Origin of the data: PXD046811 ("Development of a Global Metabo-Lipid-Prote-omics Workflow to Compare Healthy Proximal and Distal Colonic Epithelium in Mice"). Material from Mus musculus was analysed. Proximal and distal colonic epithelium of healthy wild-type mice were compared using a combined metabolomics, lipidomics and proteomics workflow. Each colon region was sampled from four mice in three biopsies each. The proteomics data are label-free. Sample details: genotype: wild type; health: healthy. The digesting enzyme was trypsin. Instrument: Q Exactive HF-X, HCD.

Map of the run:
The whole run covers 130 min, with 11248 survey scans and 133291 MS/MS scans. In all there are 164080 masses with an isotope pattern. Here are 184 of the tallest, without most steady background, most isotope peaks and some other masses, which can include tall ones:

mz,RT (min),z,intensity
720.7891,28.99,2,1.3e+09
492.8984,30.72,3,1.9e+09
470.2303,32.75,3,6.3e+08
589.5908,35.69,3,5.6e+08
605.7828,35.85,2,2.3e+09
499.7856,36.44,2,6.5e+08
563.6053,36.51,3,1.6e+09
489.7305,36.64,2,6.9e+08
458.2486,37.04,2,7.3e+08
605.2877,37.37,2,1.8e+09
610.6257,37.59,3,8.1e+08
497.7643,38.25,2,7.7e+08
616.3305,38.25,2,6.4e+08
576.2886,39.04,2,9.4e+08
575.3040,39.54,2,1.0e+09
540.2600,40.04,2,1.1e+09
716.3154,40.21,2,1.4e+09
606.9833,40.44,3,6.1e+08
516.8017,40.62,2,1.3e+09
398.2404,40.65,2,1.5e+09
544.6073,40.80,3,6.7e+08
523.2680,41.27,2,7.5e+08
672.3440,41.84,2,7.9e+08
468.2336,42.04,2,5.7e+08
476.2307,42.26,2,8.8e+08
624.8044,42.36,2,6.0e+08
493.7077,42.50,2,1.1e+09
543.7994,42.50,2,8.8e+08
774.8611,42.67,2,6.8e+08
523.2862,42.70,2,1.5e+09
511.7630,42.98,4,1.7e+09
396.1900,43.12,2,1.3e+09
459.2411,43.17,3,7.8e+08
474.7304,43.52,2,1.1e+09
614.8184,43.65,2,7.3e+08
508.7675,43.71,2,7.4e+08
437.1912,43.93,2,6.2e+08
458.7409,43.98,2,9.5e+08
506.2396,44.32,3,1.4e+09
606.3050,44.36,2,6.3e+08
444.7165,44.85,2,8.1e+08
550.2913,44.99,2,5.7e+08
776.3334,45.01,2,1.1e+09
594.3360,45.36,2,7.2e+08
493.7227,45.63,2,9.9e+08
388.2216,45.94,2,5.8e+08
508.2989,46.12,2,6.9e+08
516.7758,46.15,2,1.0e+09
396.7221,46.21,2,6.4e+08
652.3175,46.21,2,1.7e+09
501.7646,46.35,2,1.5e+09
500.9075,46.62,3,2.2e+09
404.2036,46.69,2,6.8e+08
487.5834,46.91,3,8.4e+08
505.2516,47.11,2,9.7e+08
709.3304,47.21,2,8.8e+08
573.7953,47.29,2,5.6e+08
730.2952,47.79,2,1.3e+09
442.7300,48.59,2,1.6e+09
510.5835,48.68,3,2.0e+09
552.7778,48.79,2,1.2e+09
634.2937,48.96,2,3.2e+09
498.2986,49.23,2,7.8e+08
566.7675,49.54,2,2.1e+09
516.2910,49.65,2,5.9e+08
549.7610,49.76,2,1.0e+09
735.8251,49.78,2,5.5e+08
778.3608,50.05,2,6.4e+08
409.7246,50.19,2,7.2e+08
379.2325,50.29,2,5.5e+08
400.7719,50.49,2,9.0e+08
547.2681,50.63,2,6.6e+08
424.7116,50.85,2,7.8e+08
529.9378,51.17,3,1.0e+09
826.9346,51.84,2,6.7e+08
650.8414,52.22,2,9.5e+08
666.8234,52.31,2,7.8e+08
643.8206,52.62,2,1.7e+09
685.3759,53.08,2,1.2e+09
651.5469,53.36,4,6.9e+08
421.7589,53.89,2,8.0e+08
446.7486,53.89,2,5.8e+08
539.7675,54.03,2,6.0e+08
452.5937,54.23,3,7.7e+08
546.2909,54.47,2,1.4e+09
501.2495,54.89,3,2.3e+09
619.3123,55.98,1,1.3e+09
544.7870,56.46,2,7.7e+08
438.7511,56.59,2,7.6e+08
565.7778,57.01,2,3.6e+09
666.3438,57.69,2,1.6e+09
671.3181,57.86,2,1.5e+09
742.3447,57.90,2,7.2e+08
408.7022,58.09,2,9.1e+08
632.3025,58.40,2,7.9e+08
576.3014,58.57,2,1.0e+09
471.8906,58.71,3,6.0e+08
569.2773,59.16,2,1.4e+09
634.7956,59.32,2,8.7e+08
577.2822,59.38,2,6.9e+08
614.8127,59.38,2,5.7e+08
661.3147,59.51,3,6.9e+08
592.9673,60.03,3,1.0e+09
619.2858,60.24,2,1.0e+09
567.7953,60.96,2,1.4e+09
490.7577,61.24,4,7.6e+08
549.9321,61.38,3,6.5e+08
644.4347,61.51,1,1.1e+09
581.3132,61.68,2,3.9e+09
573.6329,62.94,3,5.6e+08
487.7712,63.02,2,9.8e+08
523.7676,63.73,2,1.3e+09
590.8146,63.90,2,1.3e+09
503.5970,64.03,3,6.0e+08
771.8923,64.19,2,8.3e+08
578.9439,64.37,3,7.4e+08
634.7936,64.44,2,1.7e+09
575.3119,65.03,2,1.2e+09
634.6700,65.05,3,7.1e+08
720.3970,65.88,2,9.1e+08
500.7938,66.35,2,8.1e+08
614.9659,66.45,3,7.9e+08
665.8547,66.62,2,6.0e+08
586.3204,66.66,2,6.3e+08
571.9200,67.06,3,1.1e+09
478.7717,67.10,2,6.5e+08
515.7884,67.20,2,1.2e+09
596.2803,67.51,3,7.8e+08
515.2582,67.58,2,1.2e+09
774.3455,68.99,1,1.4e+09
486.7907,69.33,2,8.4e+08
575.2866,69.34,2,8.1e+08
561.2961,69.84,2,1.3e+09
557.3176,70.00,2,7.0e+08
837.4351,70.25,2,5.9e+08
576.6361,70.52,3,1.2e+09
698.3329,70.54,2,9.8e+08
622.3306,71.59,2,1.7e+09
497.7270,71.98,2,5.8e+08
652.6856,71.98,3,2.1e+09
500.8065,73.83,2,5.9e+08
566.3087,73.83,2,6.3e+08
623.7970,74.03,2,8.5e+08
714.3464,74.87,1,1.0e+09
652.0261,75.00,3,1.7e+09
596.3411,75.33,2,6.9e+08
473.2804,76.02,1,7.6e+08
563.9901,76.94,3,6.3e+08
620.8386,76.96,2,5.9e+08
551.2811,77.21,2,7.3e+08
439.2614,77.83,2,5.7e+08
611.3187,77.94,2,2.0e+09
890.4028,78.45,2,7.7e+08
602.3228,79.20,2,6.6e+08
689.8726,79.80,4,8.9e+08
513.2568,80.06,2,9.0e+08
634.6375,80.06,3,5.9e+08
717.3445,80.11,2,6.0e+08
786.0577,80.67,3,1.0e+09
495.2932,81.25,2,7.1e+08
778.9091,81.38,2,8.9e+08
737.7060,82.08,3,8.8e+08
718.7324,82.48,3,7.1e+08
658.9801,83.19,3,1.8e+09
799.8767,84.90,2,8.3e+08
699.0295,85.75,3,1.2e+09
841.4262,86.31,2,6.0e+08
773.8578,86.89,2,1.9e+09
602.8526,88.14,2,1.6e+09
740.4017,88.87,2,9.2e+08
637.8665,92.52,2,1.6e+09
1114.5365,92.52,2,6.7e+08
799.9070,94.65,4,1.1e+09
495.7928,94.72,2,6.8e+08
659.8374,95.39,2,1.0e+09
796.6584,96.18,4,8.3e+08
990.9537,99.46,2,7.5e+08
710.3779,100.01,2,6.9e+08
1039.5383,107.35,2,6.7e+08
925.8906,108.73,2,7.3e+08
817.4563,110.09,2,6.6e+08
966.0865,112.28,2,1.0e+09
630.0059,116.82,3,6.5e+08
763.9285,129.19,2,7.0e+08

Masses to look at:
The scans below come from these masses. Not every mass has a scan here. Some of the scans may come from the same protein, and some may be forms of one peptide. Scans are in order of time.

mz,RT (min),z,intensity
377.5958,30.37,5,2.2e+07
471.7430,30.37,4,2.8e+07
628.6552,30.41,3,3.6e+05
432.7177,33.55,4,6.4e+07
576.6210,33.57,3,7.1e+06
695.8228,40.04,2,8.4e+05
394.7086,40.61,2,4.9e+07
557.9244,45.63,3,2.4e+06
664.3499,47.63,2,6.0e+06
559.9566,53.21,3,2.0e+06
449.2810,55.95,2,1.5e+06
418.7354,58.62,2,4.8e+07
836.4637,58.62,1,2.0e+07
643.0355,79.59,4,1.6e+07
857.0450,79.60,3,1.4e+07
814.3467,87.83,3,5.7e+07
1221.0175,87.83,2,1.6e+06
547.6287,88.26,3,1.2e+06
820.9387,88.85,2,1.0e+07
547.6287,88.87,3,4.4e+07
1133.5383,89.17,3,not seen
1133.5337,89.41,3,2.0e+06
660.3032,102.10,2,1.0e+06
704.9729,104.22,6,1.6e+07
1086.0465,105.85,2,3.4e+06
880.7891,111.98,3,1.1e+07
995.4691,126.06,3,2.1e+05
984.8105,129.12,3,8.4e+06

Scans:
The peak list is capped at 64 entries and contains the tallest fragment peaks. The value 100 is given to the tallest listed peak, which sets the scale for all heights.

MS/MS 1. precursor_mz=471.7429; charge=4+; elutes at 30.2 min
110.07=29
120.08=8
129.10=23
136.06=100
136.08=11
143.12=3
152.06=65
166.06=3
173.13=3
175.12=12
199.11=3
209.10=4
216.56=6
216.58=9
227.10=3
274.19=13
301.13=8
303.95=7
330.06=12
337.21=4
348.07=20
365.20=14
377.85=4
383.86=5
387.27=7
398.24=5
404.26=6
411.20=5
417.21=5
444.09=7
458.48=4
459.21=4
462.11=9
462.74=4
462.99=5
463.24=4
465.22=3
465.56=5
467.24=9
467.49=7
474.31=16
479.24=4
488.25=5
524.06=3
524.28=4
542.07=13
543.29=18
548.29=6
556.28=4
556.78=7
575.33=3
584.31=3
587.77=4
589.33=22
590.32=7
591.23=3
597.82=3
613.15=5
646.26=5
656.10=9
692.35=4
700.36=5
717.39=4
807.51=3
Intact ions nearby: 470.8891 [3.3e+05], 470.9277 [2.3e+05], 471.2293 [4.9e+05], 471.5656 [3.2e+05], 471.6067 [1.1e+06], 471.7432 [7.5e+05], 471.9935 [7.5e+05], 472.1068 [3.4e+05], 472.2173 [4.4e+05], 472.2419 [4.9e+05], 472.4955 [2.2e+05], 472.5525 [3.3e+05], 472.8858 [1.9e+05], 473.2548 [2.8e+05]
Top hit: RAHHTDKFSSQDSIVR 0.90
Annotation:
- 110.07: immonium H
- 120.08: immonium F
- 175.12: y(1)
- 274.19: y(2)
- 337.21: a(3)
- 365.20: b(3)
- 387.27: y(3)
- 467.24: p-H2O++++
- 467.49: p-NH3++++
- 488.25: b(8)-H2O++
- 589.33: y(5)
- 700.36: y(6)-NH3
- 717.39: y(6)

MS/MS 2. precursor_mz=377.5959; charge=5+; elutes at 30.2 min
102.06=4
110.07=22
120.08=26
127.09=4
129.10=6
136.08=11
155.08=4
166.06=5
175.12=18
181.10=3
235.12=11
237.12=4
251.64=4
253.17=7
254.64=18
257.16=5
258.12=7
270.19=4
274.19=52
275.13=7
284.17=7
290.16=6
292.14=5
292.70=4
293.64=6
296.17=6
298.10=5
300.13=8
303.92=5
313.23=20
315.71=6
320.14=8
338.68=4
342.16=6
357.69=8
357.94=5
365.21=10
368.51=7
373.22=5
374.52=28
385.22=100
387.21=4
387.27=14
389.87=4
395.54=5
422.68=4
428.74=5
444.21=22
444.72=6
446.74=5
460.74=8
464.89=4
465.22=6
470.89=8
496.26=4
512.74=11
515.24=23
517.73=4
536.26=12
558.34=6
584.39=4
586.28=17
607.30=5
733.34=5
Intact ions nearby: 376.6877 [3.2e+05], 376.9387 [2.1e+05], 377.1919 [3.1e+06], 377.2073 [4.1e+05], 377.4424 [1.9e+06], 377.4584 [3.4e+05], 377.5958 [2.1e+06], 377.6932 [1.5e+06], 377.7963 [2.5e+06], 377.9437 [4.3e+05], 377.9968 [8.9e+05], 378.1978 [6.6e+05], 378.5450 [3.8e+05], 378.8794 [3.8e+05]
The same neutral mass as scan 1, in a different charge state and at about the same time. The peaks in common include scan 1's b(3), y(1), y(2) and y(3).
Top hit: RAHHTDKFSSQDSIVR 0.90
Annotation:
- 110.07: immonium H
- 120.08: immonium F
- 175.12: y(1)
- 251.64: b(4)++
- 257.16: y(2)-NH3
- 274.19: y(2)
- 365.21: b(3)
- 387.27: y(3)
- 444.21: internal QDSI
- 470.89: b(12)+++
Likely also present: IRDPHGPFAAC(cam)HK [z=4] - b(2) 270.19, y(2) 284.17, b(3) 385.22, y(4) 515.24, y(5) 586.28, y(6) 733.34

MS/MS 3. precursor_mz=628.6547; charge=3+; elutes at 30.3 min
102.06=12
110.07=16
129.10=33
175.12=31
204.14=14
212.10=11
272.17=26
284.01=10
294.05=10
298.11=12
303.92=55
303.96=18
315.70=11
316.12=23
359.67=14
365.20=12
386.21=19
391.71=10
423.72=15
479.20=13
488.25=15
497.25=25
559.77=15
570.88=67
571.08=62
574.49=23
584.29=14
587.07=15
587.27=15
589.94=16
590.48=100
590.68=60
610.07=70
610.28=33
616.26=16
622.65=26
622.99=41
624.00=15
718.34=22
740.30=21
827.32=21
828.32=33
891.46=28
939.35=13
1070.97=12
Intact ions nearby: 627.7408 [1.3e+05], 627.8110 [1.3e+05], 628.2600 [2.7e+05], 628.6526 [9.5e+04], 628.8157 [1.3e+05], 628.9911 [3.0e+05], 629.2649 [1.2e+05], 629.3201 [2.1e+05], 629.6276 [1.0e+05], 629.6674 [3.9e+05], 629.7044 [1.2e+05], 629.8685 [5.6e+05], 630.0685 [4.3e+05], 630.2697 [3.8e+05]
Top hit: RAHHTDKFSSQDSIVR 0.90
Annotation:
- 110.07: immonium H
- 175.12: y(1)
- 359.67: b(6)++
- 365.20: b(3)
- 423.72: b(7)++
- 488.25: b(8)-H2O++
- 497.25: b(8)++
- 584.29: b(10)++
- 622.65: p-H2O+++
- 622.99: p-NH3+++
- 718.34: b(6)
- 891.46: y(8)

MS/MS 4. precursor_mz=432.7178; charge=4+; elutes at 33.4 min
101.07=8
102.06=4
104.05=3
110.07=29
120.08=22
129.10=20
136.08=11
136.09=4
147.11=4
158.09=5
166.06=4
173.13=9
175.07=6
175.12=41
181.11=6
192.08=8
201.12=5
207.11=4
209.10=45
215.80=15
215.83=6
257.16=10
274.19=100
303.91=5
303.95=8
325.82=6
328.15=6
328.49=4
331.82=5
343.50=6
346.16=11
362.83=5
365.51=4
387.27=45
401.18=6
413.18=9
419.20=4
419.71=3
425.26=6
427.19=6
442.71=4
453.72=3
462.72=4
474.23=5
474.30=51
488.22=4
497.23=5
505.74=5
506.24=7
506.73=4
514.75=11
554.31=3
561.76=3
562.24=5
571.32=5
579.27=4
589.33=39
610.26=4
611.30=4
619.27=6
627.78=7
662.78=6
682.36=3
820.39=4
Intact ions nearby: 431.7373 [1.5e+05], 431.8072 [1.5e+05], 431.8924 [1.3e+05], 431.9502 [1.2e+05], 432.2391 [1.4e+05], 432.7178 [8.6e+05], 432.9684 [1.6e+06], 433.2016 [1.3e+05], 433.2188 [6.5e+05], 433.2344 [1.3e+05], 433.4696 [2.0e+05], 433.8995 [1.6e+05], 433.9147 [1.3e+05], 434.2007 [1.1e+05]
Compared with scan 3, the neutral mass is about 156.10 Da lighter. Shared peaks include scan 3's y(1). Moved by the same mass, divided by the ion's charge: scan 3's b(3) to 209.10 (b(2) here), b(6) to 562.24 (b(5) here), b(10)++ to 506.24 (b(9)++ here).
Top hit: AHHTDKFSSQDSIVR 0.99
Annotation:
- 101.07: immonium Q
- 110.07: immonium H
- 120.08: immonium F
- 158.09: y(1)-NH3
- 173.13: internal SI-CO
- 175.07: internal SS
- 175.12: y(1)
- 181.11: a(2)
- 201.12: internal SI
- 209.10: b(2)
- 257.16: y(2)-NH3
- 274.19: y(2)
- 328.15: b(3)-H2O
- 346.16: b(3)
- 387.27: y(3)
- 453.72: b(8)-H2O++
- 462.72: b(8)++
- 474.30: y(4)
- 497.23: b(9)-H2O++
- 506.24: b(9)++
- 561.76: b(10)-NH3++
- 562.24: b(5)
- 571.32: y(5)-H2O
- 589.33: y(5)
- 619.27: b(11)-NH3++
- 627.78: b(11)++
- 662.78: b(12)-NH3++

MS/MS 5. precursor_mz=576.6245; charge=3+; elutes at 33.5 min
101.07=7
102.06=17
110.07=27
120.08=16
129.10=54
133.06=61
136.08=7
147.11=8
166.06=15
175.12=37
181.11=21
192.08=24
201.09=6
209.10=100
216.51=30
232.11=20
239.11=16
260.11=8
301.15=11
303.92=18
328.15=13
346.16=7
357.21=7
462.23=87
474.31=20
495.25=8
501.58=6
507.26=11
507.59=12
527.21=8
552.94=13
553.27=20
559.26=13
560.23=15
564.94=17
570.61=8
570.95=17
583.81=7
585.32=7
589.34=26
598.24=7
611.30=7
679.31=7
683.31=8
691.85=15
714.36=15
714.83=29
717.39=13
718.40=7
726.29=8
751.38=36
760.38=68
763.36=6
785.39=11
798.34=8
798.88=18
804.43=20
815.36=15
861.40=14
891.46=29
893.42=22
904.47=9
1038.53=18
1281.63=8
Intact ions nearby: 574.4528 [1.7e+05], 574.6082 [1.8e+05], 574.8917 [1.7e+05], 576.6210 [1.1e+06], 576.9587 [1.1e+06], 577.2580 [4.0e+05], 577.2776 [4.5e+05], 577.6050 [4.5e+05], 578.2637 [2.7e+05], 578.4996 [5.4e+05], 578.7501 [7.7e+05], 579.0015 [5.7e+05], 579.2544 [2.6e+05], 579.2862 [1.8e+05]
The same neutral mass as scan 4, at another charge and at about the same time. Recurring here: that scan's b(2), b(3), y(1), y(4) and y(5).
Top hit: AHHTDKFSSQDSIVR 0.90
Annotation:
- 101.07: immonium Q
- 110.07: immonium H
- 120.08: immonium F
- 175.12: y(1)
- 181.11: a(2)
- 209.10: b(2)
- 239.11: internal HT
- 328.15: b(3)-H2O
- 346.16: b(3)
- 474.31: y(4)
- 507.26: y(13)+++
- 507.59: y(13)+++ isotope
- 552.94: y(14)+++
- 553.27: y(14)+++ isotope
- 570.61: p-H2O+++
- 570.95: p-NH3+++
- 583.81: y(10)++
- 589.34: y(5)
- 691.85: y(12)++
- 717.39: y(6)
- 751.38: y(13)-H2O++
- 760.38: y(13)++
- 804.43: y(7)
- 891.46: y(8)
- 1038.53: y(9)
- 1281.63: y(11)

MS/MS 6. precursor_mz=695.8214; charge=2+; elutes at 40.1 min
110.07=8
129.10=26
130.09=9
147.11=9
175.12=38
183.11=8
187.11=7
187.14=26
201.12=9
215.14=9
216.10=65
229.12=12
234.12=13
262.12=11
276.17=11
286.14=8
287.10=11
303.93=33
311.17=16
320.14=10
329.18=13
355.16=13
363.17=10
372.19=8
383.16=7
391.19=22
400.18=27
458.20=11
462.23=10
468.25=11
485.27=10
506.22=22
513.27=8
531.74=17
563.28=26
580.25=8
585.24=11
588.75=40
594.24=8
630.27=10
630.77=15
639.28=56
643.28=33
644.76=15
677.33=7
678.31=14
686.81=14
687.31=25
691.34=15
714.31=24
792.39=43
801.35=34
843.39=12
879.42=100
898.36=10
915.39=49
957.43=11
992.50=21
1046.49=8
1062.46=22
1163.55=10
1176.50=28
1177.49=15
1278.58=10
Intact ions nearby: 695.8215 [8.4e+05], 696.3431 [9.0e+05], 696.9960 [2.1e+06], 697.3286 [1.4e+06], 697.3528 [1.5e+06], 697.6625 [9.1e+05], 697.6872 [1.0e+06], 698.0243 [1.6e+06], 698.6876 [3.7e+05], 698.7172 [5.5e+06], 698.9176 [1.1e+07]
Top hit: ITNFNSAHDTDR 0.99
Annotation:
- 110.07: immonium H
- 175.12: y(1)
- 187.14: a(2)
- 215.14: b(2)
- 216.10: internal TN
- 234.12: internal NF-CO
- 262.12: internal NF
- 311.17: b(3)-H2O
- 329.18: b(3)
- 391.19: y(3)
- 458.20: y(8)++
- 506.22: y(4)
- 531.74: y(9)++
- 580.25: y(10)-NH3++
- 588.75: y(10)++
- 630.27: y(11)-H2O++
- 630.77: y(11)-NH3++
- 639.28: y(11)++
- 643.28: y(5)
- 677.33: b(6)
- 686.81: p-H2O++
- 687.31: p-NH3++
- 714.31: y(6)
- 801.35: y(7)
- 898.36: y(8)-NH3
- 915.39: y(8)
- 1062.46: y(9)
- 1176.50: y(10)

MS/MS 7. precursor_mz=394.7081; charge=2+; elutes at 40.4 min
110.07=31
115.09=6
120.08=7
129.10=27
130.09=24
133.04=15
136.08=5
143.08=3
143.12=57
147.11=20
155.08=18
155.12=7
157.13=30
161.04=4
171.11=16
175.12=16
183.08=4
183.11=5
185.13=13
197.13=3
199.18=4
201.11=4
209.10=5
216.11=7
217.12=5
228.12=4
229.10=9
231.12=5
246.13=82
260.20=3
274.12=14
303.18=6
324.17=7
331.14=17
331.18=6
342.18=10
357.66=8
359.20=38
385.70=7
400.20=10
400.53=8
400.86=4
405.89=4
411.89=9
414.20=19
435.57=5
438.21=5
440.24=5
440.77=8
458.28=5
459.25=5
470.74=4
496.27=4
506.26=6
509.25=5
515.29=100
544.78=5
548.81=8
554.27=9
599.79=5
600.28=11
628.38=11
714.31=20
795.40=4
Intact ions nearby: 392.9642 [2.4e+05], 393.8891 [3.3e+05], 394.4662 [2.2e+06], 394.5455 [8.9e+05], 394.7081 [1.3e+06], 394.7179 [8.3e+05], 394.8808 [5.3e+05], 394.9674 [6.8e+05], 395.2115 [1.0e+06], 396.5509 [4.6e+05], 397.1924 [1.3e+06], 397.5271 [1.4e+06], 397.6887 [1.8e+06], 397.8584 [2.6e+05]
Top hit: C(cam)LGVPSR 0.98
Annotation:
- 133.04: a(1)
- 175.12: y(1)
- 246.13: a(2)
- 274.12: b(2)
- 331.14: b(3)
- 342.18: y(3)-NH3
- 359.20: y(3)
- 385.70: p-H2O++
- 458.28: y(4)
- 515.29: y(5)
- 628.38: y(6)

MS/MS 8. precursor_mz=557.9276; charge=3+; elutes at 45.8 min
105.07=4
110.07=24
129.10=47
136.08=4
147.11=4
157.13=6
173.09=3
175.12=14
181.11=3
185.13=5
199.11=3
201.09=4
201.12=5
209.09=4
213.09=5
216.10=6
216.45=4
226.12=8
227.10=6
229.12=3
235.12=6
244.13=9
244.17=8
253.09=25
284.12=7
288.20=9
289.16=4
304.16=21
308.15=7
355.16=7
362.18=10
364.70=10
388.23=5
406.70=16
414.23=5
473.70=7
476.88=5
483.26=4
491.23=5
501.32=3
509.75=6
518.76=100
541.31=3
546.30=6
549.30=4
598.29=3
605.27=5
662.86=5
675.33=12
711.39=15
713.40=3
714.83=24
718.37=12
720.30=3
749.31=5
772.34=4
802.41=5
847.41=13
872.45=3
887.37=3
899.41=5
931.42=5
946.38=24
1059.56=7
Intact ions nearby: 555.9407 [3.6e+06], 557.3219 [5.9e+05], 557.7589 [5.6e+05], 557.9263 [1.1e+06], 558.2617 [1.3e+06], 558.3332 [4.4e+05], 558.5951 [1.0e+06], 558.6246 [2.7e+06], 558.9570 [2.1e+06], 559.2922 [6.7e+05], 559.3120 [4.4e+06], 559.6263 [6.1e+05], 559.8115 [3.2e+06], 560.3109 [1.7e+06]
Top hit: KDPDAAKPEDWDER 0.99
Annotation:
- 175.12: y(1)
- 226.12: b(2)-H2O
- 227.10: b(2)-NH3
- 244.13: b(2)
- 284.12: internal PDA
- 304.16: y(2)
- 355.16: internal PDAA
- 473.70: y(7)++
- 476.88: y(12)+++
- 598.29: b(6)
- 605.27: y(4)
- 714.83: y(12)++
- 720.30: y(5)
- 772.34: y(13)++
- 946.38: y(7)

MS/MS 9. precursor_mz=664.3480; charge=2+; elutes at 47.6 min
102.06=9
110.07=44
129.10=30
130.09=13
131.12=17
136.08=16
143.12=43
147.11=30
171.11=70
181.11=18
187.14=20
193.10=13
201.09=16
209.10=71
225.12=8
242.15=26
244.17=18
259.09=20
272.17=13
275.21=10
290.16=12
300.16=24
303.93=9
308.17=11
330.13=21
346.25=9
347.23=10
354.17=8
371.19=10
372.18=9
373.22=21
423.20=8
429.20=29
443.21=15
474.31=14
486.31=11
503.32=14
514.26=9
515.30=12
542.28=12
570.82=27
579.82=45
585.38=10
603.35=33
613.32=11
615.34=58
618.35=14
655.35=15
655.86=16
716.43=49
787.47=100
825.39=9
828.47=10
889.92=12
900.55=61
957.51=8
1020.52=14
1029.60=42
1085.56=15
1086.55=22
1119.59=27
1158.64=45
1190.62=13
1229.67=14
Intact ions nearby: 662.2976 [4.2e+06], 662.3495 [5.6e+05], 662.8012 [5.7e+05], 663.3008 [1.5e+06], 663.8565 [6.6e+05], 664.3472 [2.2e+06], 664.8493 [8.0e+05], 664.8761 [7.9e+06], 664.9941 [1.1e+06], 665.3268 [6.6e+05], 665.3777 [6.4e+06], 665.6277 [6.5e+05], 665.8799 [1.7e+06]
Top hit: HAVDTSVN(deam)GVSIK 0.99
Annotation:
- 110.07: immonium H
- 129.10: y(1)-H2O
- 130.09: y(1)-NH3
- 147.11: y(1)
- 181.11: a(2)
- 209.10: b(2)
- 290.16: b(3)-H2O
- 308.17: b(3)
- 347.23: y(3)
- 371.19: internal VN(deam)GV
- 423.20: b(4)
- 503.32: y(5)
- 618.35: y(6)
- 655.35: p-H2O++
- 1020.52: y(10)
- 1119.59: y(11)
- 1190.62: y(12)

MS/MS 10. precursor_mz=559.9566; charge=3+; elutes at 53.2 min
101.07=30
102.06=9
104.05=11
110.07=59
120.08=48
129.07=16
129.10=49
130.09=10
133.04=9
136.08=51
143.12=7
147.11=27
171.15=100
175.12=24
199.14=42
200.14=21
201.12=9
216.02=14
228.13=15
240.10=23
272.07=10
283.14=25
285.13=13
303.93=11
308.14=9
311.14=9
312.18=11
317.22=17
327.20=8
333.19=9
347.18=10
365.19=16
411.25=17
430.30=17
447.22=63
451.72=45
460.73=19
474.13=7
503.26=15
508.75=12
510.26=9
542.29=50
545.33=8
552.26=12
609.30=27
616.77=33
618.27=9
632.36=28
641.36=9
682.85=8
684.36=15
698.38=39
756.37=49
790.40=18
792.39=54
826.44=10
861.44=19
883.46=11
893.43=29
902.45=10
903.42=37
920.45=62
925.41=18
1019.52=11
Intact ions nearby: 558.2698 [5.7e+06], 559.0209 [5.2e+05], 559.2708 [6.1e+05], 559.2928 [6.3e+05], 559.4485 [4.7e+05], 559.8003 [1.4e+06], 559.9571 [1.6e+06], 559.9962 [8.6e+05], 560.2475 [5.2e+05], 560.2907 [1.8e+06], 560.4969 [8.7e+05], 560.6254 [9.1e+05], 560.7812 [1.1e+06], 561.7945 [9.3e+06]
Top hit: FYKENLGQGVMVHR 0.99
Annotation:
- 101.07: immonium Q
- 102.06: immonium E
- 104.05: immonium M
- 110.07: immonium H
- 120.08: immonium F
- 136.08: immonium Y
- 175.12: y(1)
- 283.14: a(2)
- 311.14: b(2)
- 312.18: y(2)
- 411.25: y(3)
- 542.29: y(4)
- 641.36: y(5)
- 684.36: y(12)++
- 698.38: y(6)
- 826.44: y(7)
- 883.46: y(8)
Likely also present: VVQC(cam)SDLGLK [z=2] - y(1) 147.11, b(2) 199.14, y(3) 317.22, b(3) 327.20, y(4) 430.30, y(5) 545.33, y(6) 632.36, y(7) 792.39, y(8) 920.45, y(9) 1019.52

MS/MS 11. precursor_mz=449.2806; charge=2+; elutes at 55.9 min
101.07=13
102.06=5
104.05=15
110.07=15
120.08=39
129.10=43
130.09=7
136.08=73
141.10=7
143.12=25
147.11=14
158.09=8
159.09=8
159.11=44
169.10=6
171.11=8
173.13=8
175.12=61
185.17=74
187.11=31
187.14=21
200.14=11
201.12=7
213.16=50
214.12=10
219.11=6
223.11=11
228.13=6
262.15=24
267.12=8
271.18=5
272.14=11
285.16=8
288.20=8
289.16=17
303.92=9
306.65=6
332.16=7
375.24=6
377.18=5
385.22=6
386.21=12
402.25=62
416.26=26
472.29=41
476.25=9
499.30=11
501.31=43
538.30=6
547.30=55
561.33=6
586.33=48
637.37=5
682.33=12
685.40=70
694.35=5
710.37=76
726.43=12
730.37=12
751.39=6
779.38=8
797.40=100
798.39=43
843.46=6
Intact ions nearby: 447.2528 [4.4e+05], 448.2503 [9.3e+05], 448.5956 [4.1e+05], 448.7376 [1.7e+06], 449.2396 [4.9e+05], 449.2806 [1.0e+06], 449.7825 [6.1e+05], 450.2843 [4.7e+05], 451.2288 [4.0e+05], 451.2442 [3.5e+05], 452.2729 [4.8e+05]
Top hit: VLVNPSLR 0.99
Annotation:
- 158.09: y(1)-NH3
- 175.12: y(1)
- 185.17: a(2)
- 213.16: b(2)
- 228.13: y(4)-NH3++
- 271.18: y(2)-NH3
- 285.16: y(5)-NH3++
- 288.20: y(2)
- 375.24: y(3)
- 472.29: y(4)
- 586.33: y(5)
- 685.40: y(6)

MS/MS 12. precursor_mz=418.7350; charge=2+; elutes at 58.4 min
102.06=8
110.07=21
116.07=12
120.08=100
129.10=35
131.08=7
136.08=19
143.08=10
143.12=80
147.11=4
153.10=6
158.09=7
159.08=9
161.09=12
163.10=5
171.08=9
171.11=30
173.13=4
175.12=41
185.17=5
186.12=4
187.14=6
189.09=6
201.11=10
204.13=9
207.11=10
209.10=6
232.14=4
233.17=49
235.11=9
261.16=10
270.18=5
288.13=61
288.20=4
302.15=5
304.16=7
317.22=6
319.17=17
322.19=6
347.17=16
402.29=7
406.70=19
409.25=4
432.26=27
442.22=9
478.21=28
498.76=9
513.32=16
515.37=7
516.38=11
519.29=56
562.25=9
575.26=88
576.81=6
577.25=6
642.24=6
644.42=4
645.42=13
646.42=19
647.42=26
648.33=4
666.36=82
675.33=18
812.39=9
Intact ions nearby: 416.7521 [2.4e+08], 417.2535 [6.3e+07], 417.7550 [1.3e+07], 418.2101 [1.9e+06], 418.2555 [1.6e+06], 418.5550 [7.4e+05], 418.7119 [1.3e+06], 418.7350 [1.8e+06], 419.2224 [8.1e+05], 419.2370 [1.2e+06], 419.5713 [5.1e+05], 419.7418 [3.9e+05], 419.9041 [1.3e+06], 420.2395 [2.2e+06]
Top hit: AVFSISGR 0.99
Annotation:
- 120.08: immonium F
- 143.12: a(2)
- 153.10: b(2)-H2O
- 158.09: y(1)-NH3
- 171.11: b(2)
- 175.12: y(1)
- 232.14: y(2)
- 319.17: y(3)
- 432.26: y(4)
- 519.29: y(5)
- 666.36: y(6)

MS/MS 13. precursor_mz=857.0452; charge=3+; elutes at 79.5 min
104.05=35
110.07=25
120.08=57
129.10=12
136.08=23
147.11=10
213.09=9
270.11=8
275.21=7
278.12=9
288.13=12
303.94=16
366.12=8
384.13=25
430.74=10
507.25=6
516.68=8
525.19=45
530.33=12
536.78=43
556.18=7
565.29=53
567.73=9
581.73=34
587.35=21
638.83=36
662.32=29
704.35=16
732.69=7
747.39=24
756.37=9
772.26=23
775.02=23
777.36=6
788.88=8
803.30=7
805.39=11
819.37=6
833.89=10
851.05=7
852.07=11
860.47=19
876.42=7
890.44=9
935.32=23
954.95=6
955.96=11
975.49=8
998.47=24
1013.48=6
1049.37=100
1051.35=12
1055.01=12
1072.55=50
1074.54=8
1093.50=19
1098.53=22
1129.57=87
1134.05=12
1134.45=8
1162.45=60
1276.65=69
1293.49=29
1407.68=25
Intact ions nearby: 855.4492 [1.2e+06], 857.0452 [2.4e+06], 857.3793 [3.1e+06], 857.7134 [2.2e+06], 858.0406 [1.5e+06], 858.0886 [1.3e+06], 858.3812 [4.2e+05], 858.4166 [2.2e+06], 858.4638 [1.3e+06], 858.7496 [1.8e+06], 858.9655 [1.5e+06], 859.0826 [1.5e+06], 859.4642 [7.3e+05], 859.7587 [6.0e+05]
Top hit: DMHGDSEYNIMFGPDIC(cam)GPGTKK 0.99
Annotation:
- 104.05: immonium M
- 110.07: immonium H
- 120.08: immonium F
- 129.10: y(1)-H2O
- 136.08: immonium Y
- 147.11: y(1)
- 213.09: internal PD
- 270.11: internal GPD
- 275.21: y(2)
- 278.12: internal YN
- 366.12: b(3)-H2O
- 384.13: b(3)
- 430.74: y(8)++
- 516.68: b(9)-NH3++
- 525.19: b(9)++
- 530.33: y(5)
- 536.78: y(10)++
- 556.18: b(5)
- 565.29: y(11)++
- 581.73: b(10)++
- 587.35: y(6)
- 638.83: y(12)++
- 704.35: y(13)++
- 747.39: y(7)
- 772.26: b(7)
- 775.02: y(21)+++
- 851.05: p-H2O+++
- 860.47: y(8)
- 890.44: y(16)-H2O++
- 935.32: b(8)
- 954.95: y(17)-H2O++
- 975.49: y(9)
- 998.47: y(18)-H2O++
- 1049.37: b(9)
- 1072.55: y(10)
- 1093.50: y(20)++
- 1129.57: y(11)
- 1134.45: a(10)
- 1162.45: b(10)
- 1276.65: y(12)
- 1293.49: b(11)
- 1407.68: y(13)

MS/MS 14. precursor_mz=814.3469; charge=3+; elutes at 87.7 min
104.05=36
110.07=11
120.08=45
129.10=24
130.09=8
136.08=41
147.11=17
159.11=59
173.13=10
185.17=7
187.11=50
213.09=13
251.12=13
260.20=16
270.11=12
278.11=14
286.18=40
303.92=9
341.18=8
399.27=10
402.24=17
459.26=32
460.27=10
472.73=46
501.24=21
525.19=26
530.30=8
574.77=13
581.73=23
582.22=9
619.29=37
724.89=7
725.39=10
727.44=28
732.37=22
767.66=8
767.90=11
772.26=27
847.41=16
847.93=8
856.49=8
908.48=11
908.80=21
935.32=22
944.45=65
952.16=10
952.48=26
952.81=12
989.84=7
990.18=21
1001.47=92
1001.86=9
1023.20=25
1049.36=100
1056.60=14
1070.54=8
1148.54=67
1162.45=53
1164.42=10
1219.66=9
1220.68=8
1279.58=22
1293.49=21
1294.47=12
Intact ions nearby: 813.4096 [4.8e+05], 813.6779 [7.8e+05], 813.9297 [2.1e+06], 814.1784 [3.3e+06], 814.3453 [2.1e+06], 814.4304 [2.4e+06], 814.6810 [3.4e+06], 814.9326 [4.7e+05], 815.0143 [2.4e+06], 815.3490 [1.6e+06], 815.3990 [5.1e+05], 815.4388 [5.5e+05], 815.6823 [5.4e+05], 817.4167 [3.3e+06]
Against scan 13, the neutral mass is about 128.09 Da lighter. The peaks in common include that scan's b(7), b(8), b(9), b(9)++, b(10), b(10)++, b(11) and y(1). Moved by the same mass: that scan's y(5) to 402.24 (y(4) here), y(6) to 459.26 (y(5) here), y(7) to 619.29 (y(6) here), y(8) to 732.37 (y(7) here), y(10) to 944.45 (y(9) here).
Top hit: DMHGDSEYNIMFGPDIC(cam)GPGTK 0.99
Annotation:
- 104.05: immonium M
- 110.07: immonium H
- 120.08: immonium F
- 129.10: y(1)-H2O
- 130.09: y(1)-NH3
- 136.08: immonium Y
- 147.11: y(1)
- 213.09: internal PD
- 270.11: internal GPD
- 278.11: internal YN
- 402.24: y(4)
- 459.26: y(5)
- 472.73: y(9)++
- 501.24: y(10)++
- 525.19: b(9)++
- 574.77: y(11)++
- 581.73: b(10)++
- 619.29: y(6)
- 732.37: y(7)
- 772.26: b(7)
- 935.32: b(8)
- 944.45: y(9)
- 1001.47: y(10)
- 1049.36: b(9)
- 1148.54: y(11)
- 1162.45: b(10)
- 1279.58: y(12)
- 1293.49: b(11)

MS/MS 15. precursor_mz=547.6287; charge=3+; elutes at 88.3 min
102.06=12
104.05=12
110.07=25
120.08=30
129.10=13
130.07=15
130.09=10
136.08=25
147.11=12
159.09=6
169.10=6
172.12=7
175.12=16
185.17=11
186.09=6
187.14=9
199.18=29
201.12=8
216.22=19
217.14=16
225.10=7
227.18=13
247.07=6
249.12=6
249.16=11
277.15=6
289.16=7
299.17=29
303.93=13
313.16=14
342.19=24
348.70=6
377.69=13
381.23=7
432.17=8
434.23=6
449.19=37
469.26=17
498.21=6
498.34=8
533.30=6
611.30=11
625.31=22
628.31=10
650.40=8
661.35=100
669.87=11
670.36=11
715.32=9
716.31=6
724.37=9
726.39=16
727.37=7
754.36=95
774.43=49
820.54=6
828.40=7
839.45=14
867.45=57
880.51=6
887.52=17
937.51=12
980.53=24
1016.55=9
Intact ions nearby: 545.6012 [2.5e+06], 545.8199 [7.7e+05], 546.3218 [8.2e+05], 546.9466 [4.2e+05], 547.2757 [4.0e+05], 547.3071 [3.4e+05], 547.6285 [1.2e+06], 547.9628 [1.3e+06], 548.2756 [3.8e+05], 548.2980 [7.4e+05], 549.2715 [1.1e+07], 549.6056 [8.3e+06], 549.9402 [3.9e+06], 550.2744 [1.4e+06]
Top hit: RGQPWEIILVC(cam)NR 0.99
Annotation:
- 102.06: immonium E
- 159.09: immonium W
- 175.12: y(1)
- 186.09: internal GQ
- 199.18: internal II-CO
- 225.10: y(3)++
- 227.18: internal II
- 289.16: y(2)
- 313.16: b(5)++
- 342.19: b(3)
- 377.69: b(6)++
- 432.17: y(3)-NH3
- 434.23: b(7)++
- 449.19: y(3)
- 661.35: y(5)
- 754.36: b(6)
- 774.43: y(6)
- 867.45: b(7)
- 887.52: y(7)
- 980.53: b(8)
- 1016.55: y(8)

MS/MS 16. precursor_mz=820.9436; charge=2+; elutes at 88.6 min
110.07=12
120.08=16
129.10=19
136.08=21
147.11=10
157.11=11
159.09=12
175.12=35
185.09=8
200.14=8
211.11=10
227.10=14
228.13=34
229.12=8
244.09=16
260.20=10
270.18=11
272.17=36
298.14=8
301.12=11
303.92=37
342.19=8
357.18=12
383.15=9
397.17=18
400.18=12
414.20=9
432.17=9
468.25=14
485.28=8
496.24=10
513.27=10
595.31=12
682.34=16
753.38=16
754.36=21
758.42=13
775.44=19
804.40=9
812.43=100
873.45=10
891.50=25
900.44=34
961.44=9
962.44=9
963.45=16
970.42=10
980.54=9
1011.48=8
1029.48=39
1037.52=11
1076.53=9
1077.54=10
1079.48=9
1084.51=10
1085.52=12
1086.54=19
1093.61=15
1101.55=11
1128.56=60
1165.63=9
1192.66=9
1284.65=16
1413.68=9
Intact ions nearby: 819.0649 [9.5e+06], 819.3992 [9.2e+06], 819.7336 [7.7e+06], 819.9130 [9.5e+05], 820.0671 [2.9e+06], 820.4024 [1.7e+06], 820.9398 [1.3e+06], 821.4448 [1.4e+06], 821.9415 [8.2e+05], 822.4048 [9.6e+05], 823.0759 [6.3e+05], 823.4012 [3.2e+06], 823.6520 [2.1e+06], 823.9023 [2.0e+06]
Same neutral mass as scan 15, at another charge and at about the same time. Shared peaks include that scan's b(3), b(6), b(8) and y(1).
Top hit: RGQPWEIILVC(cam)NR 0.90
Annotation:
- 157.11: y(1)-H2O
- 159.09: immonium W
- 175.12: y(1)
- 342.19: b(3)
- 432.17: y(3)-NH3
- 754.36: b(6)
- 812.43: p-NH3++
- 980.54: b(8)
- 1093.61: b(9)
Likely also present: LNEGVVEFASYGDLK [z=2] - y(1) 147.11, b(2) 228.13, y(2) 260.20, b(3) 357.18, b(4) 414.20, b(5) 513.27, y(5) 595.31, y(6) 682.34, y(8) 900.44, y(9) 1029.48, y(10) 1128.56, y(12) 1284.65, y(13) 1413.68

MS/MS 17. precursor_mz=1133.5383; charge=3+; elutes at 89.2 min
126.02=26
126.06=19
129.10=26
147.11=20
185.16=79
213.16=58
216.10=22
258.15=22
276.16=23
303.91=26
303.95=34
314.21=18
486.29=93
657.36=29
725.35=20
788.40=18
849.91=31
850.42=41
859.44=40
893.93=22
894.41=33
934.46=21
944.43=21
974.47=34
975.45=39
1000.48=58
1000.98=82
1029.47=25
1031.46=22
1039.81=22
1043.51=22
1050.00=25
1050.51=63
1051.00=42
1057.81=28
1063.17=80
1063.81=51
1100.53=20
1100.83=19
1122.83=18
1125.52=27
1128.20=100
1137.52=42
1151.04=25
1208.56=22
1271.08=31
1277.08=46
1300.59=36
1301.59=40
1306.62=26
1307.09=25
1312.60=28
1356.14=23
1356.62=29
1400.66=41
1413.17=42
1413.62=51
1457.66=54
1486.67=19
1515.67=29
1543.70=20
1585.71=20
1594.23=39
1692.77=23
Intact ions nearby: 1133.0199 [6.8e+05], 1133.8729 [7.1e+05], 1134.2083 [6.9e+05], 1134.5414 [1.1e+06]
Top hit: VITNFNSAHDTDRNLSVDVYYDAMGNPLEK 0.90
Annotation:
- 129.10: y(1)-H2O
- 147.11: y(1)
- 185.16: a(2)
- 213.16: b(2)
- 258.15: y(2)-H2O
- 276.16: y(2)
- 314.21: b(3)
- 486.29: y(4)
- 657.36: y(6)
- 788.40: y(7)
- 849.91: b(15)++
- 859.44: y(8)
- 934.46: b(17)-NH3++
- 974.47: y(9)
- 1000.48: b(18)++
- 1000.98: b(18)++ isotope
- 1050.00: b(19)++
- 1137.52: y(10)
- 1300.59: y(11)
- 1301.59: y(11) isotope
- 1585.71: b(14)

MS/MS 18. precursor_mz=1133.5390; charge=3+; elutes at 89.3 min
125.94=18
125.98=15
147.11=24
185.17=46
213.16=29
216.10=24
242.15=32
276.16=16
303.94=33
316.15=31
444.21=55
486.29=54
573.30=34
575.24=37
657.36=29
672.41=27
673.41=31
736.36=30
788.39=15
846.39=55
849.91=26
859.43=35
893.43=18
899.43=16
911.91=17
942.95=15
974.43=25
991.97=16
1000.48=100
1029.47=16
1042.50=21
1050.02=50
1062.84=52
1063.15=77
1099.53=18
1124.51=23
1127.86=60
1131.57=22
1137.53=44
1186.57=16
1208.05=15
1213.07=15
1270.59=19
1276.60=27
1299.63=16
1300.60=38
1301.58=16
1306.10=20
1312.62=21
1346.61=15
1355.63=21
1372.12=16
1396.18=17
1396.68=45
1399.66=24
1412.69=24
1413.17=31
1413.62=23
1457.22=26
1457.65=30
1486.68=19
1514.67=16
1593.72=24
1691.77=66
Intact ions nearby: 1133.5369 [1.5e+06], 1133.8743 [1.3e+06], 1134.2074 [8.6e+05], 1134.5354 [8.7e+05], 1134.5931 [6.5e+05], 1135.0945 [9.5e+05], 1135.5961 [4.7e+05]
The same precursor as scan 17 and at about the same time. Shared peaks include scan 17's y(1), y(2), y(4), y(6), y(7), y(8), y(10) and y(11).
Top hit: VITNFNSAHDTDRNLSVDVYYDAMGNPLEK 0.99
Annotation:
- 147.11: y(1)
- 185.17: a(2)
- 213.16: b(2)
- 216.10: internal TN
- 276.16: y(2)
- 486.29: y(4)
- 657.36: y(6)
- 736.36: b(13)++
- 788.39: y(7)
- 849.91: b(15)++
- 859.43: y(8)
- 893.43: b(16)++
- 942.95: b(17)++
- 991.97: b(18)-NH3++
- 1000.48: b(18)++
- 1042.50: y(18)++
- 1050.02: b(19)++
- 1099.53: b(10)
- 1127.86: p-NH3+++
- 1137.53: y(10)
- 1208.05: y(21)++
- 1213.07: b(21)++
- 1270.59: b(22)++
- 1276.60: y(22)++
- 1300.60: y(11)
- 1306.10: b(23)++
- 1346.61: y(24)-H2O++
- 1355.63: y(24)++
- 1399.66: y(12)
- 1514.67: y(13)
- 1593.72: y(28)++
Likely also present: SDIQMPFTC(cam)SVTYYGPSGQK [z=2] - b(3) 316.15, b(4) 444.21, y(6) 573.30, y(8) 899.43, y(11) 1186.57, y(15) 1691.77

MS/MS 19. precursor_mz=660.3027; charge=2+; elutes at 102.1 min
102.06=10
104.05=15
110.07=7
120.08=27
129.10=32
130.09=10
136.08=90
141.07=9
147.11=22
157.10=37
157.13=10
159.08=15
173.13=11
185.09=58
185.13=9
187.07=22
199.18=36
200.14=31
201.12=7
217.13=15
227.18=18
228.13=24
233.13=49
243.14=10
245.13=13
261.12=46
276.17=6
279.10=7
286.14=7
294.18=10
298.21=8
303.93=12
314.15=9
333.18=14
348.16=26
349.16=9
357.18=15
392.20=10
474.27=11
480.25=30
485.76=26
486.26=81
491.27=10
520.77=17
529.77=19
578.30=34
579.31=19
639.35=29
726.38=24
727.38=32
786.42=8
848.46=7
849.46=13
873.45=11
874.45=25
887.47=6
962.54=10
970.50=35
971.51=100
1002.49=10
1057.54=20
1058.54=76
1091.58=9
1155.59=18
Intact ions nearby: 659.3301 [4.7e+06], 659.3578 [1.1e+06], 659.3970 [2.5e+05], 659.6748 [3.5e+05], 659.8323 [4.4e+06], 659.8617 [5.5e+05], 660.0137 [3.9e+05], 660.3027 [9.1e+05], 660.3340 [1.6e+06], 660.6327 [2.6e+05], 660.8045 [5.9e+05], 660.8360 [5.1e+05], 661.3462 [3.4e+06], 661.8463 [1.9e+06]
Top hit: GEMDTFPTFKF 0.90
Annotation:
- 102.06: immonium E
- 104.05: immonium M
- 120.08: immonium F
- 159.08: a(2)
- 187.07: b(2)
- 294.18: y(2)
- 639.35: y(5)
- 786.42: y(6)
- 887.47: y(7)
- 1002.49: y(8)

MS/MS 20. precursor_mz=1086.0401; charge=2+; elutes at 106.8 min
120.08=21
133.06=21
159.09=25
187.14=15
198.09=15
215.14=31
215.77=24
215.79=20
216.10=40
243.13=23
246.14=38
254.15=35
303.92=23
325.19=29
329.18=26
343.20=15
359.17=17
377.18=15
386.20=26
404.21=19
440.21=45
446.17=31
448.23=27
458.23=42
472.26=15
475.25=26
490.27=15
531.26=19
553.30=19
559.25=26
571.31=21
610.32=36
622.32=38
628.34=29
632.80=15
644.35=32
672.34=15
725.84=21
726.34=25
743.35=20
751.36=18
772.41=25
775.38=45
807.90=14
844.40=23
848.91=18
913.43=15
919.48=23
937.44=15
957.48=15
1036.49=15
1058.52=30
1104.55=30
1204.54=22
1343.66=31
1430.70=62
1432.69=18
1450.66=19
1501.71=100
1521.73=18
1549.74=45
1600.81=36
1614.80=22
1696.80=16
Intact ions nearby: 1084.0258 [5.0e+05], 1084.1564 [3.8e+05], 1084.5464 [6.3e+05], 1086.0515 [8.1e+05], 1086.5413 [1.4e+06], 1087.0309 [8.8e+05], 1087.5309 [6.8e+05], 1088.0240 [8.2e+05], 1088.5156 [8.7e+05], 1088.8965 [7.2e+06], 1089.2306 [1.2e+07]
Top hit: SGFRPVQFGQC(cam)WVFAGTLN 0.90
Annotation:
- 120.08: immonium F
- 133.06: y(1)
- 159.09: immonium W
- 246.14: y(2)
- 325.19: internal PVQ
- 329.18: y(3)-H2O
- 343.20: internal AGTL
- 377.18: internal FAGT
- 386.20: y(4)-H2O
- 404.21: y(4)
- 448.23: b(4)
- 458.23: y(5)-NH3
- 472.26: internal PVQF
- 475.25: y(5)
- 622.32: y(6)
- 632.80: b(11)++
- 644.35: b(6)
- 725.84: b(12)++
- 726.34: b(12)++ isotope
- 772.41: b(7)
- 775.38: b(13)++
- 848.91: b(14)++
- 919.48: b(8)
- 1104.55: b(10)
- 1450.66: b(12)
- 1549.74: b(13)
- 1696.80: b(14)

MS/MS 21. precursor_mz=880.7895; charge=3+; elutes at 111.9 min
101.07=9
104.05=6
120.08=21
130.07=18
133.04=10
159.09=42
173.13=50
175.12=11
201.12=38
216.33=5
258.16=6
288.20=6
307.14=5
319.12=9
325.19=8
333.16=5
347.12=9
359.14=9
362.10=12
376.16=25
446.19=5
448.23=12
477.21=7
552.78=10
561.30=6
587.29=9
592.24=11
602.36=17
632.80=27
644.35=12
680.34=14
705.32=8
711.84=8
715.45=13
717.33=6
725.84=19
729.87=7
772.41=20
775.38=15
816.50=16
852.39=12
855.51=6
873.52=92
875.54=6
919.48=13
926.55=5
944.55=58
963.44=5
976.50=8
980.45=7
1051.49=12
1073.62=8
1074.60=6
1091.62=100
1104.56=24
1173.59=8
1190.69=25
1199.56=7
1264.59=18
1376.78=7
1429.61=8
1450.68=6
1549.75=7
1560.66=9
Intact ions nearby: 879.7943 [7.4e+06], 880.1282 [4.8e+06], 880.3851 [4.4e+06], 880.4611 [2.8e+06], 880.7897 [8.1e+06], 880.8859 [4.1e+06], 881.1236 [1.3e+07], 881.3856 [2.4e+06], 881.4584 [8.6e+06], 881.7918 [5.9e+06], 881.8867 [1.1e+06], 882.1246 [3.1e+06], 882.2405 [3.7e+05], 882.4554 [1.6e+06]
Against scan 20, the neutral mass is about 469.28 Da heavier. Shared peaks include that scan's b(7), b(8), b(10), b(11)++, b(12), b(12)++, b(13) and b(13)++. Shifted by that mass: that scan's y(6) to 1091.62 (y(10) here).
Top hit: SGFRPVQFGQC(cam)WVFAGTLNTVLR 0.99
Annotation:
- 101.07: immonium Q
- 120.08: immonium F
- 133.04: immonium C(cam)
- 159.09: immonium W
- 173.13: internal TV-CO
- 175.12: y(1)
- 201.12: internal TV
- 288.20: y(2)
- 319.12: internal C(cam)W-CO
- 325.19: internal PVQ
- 333.16: internal QFG
- 347.12: internal C(cam)W
- 446.19: internal C(cam)WV
- 448.23: b(4)
- 552.78: b(10)++
- 602.36: y(5)
- 632.80: b(11)++
- 644.35: b(6)
- 715.45: y(6)
- 717.33: b(12)-NH3++
- 725.84: b(12)++
- 772.41: b(7)
- 775.38: b(13)++
- 816.50: y(7)
- 855.51: y(8)-H2O
- 873.52: y(8)
- 919.48: b(8)
- 926.55: y(9)-H2O
- 944.55: y(9)
- 976.50: b(9)
- 1073.62: y(10)-H2O
- 1074.60: y(10)-NH3
- 1091.62: y(10)
- 1104.56: b(10)
- 1190.69: y(11)
- 1264.59: b(11)
- 1376.78: y(12)
- 1450.68: b(12)
- 1549.75: b(13)

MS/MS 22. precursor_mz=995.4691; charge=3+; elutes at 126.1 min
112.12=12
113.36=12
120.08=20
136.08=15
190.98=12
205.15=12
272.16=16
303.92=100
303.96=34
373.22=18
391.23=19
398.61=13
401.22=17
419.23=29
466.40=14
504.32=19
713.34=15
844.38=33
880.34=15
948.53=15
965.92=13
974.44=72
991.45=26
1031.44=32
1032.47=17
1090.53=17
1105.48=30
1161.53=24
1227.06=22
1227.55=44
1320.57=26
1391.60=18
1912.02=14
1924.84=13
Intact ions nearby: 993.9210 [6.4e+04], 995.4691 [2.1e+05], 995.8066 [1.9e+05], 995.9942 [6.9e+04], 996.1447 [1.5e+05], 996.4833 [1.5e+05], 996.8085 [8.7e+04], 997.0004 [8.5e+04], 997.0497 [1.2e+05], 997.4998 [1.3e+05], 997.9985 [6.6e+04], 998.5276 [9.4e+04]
Top hit: LGTFIMLFNPW(diox)LQADDVFMSNHAER 0.85
Annotation:
- 120.08: immonium F
- 272.16: b(3)
- 391.23: a(4)
- 401.22: b(4)-H2O
- 419.23: b(4)
- 713.34: y(6)
- 844.38: y(7)
- 965.92: y(16)-NH3++
- 974.44: y(16)++
- 991.45: y(8)
- 1031.44: y(17)++
- 1090.53: y(9)
- 1161.53: y(19)++
- 1227.06: y(20)++
- 1227.55: y(20)++ isotope
- 1320.57: y(11)
- 1391.60: y(12)

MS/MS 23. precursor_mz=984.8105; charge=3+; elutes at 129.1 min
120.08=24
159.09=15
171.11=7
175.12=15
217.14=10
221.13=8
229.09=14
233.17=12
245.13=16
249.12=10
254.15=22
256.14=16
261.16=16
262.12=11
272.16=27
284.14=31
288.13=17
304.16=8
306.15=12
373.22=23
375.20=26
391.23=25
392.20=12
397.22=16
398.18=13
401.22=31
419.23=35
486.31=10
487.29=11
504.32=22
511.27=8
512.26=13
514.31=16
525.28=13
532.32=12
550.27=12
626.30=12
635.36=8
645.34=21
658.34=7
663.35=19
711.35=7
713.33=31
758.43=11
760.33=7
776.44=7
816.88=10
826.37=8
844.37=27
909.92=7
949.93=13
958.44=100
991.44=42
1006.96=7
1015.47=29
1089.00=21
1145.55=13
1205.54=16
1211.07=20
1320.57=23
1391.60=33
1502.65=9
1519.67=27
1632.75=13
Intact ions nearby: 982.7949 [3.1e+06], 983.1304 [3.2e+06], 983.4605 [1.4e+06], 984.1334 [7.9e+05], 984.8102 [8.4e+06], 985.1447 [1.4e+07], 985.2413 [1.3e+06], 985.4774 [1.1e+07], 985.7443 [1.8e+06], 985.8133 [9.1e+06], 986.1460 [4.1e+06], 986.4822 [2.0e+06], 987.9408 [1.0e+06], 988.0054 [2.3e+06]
Against scan 22, this peptide measures about 31.98 Da lighter. The peaks in common include that scan's b(3), b(4), y(6), y(7), y(8), y(11) and y(12). Shifted by that mass, divided by the ion's charge: scan 22's y(16)++ to 958.44, y(17)++ to 1015.47, y(19)++ to 1145.55, y(20)++ to 1211.07.
Top hit: LGTFIMLFNPWLQADDVFMSNHAER 0.99
Annotation:
- 120.08: immonium F
- 159.09: immonium W
- 171.11: b(2)
- 175.12: y(1)
- 217.14: internal IM-CO
- 221.13: internal TF-CO
- 233.17: internal FI-CO
- 245.13: internal IM
- 249.12: internal TF
- 254.15: b(3)-H2O
- 256.14: internal PW-CO
- 261.16: internal FI
- 262.12: internal FN
- 272.16: b(3)
- 284.14: internal PW
- 288.13: internal GTF-H2O
- 304.16: y(2)
- 306.15: internal GTF
- 375.20: y(3)
- 391.23: a(4)
- 397.22: internal PWL
- 398.18: internal NPW
- 401.22: b(4)-H2O
- 419.23: b(4)
- 504.32: a(5)
- 511.27: internal NPWL
- 512.26: y(4)
- 514.31: b(5)-H2O
- 525.28: internal PWLQ
- 532.32: b(5)
- 626.30: y(5)
- 635.36: a(6)
- 645.34: b(6)-H2O
- 663.35: b(6)
- 711.35: internal PWLQAD
- 713.33: y(6)
- 758.43: b(7)-H2O
- 760.33: y(13)++
- 776.44: b(7)
- 816.88: y(14)++
- 844.37: y(7)
- 909.92: y(15)++
- 949.93: y(16)-NH3++
- 958.44: y(16)++
- 991.44: y(8)
- 1006.96: y(17)-NH3++
- 1015.47: y(17)++
- 1089.00: y(18)++
- 1145.55: y(19)++
- 1205.54: y(10)
- 1211.07: y(20)++
- 1320.57: y(11)
- 1391.60: y(12)
- 1502.65: y(13)-NH3
- 1519.67: y(13)
- 1632.75: y(14)

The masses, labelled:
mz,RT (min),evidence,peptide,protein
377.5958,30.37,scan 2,RAHHTDKFSSQDSIVR,Tgm3
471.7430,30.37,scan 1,RAHHTDKFSSQDSIVR,Tgm3
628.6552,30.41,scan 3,RAHHTDKFSSQDSIVR,Tgm3
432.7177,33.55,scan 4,AHHTDKFSSQDSIVR,Tgm3
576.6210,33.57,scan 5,AHHTDKFSSQDSIVR,Tgm3
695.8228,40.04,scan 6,ITNFNSAHDTDR,Tgm3
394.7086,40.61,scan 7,C(cam)LGVPSR,Tgm3
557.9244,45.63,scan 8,KDPDAAKPEDWDER,Calr
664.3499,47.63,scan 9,HAVDTSVN(deam)GVSIK,Itih1
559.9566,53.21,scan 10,FYKENLGQGVMVHR,Ephx1
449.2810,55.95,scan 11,VLVNPSLR,Pdf
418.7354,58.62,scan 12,AVFSISGR,Tgm3
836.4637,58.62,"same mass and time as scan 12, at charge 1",AVFSISGR,Tgm3
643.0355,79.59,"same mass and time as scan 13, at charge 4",DMHGDSEYNIMFGPDIC(cam)GPGTKK,Calr
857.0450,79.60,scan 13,DMHGDSEYNIMFGPDIC(cam)GPGTKK,Calr
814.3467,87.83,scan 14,DMHGDSEYNIMFGPDIC(cam)GPGTK,Calr
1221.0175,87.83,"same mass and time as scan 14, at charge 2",DMHGDSEYNIMFGPDIC(cam)GPGTK,Calr
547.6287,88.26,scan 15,RGQPWEIILVC(cam)NR,Tgm3
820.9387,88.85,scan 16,RGQPWEIILVC(cam)NR,Tgm3
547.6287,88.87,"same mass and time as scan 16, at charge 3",RGQPWEIILVC(cam)NR,Tgm3
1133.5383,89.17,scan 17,VITNFNSAHDTDRNLSVDVYYDAMGNPLEK,Tgm3
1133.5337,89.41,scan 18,VITNFNSAHDTDRNLSVDVYYDAMGNPLEK,Tgm3
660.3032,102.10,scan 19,GEMDTFPTFKF,Atp5pf
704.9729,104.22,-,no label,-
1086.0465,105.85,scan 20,SGFRPVQFGQC(cam)WVFAGTLN,Tgm3
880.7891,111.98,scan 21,SGFRPVQFGQC(cam)WVFAGTLNTVLR,Tgm3
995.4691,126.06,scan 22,LGTFIMLFNPW(diox)LQADDVFMSNHAER,Tgm3
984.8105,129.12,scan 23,LGTFIMLFNPWLQADDVFMSNHAER,Tgm3

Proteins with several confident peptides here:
- Scans 1, 2, 3, 4, 5, 6, 7, 12, 15, 16, 17, 18, 20, 21, 22 and 23: 10 peptides of Protein-glutamine gamma-glutamyltransferase E (Tgm3, Q08189). These scans cover residues 18-46, 72-79, 128-152 and 263-322 of its 693 residues.
- Scans 8, 13 and 14: 3 peptides of Calreticulin (Calr, P14211). These scans cover residues 121-143 and 209-222 of its 416 residues.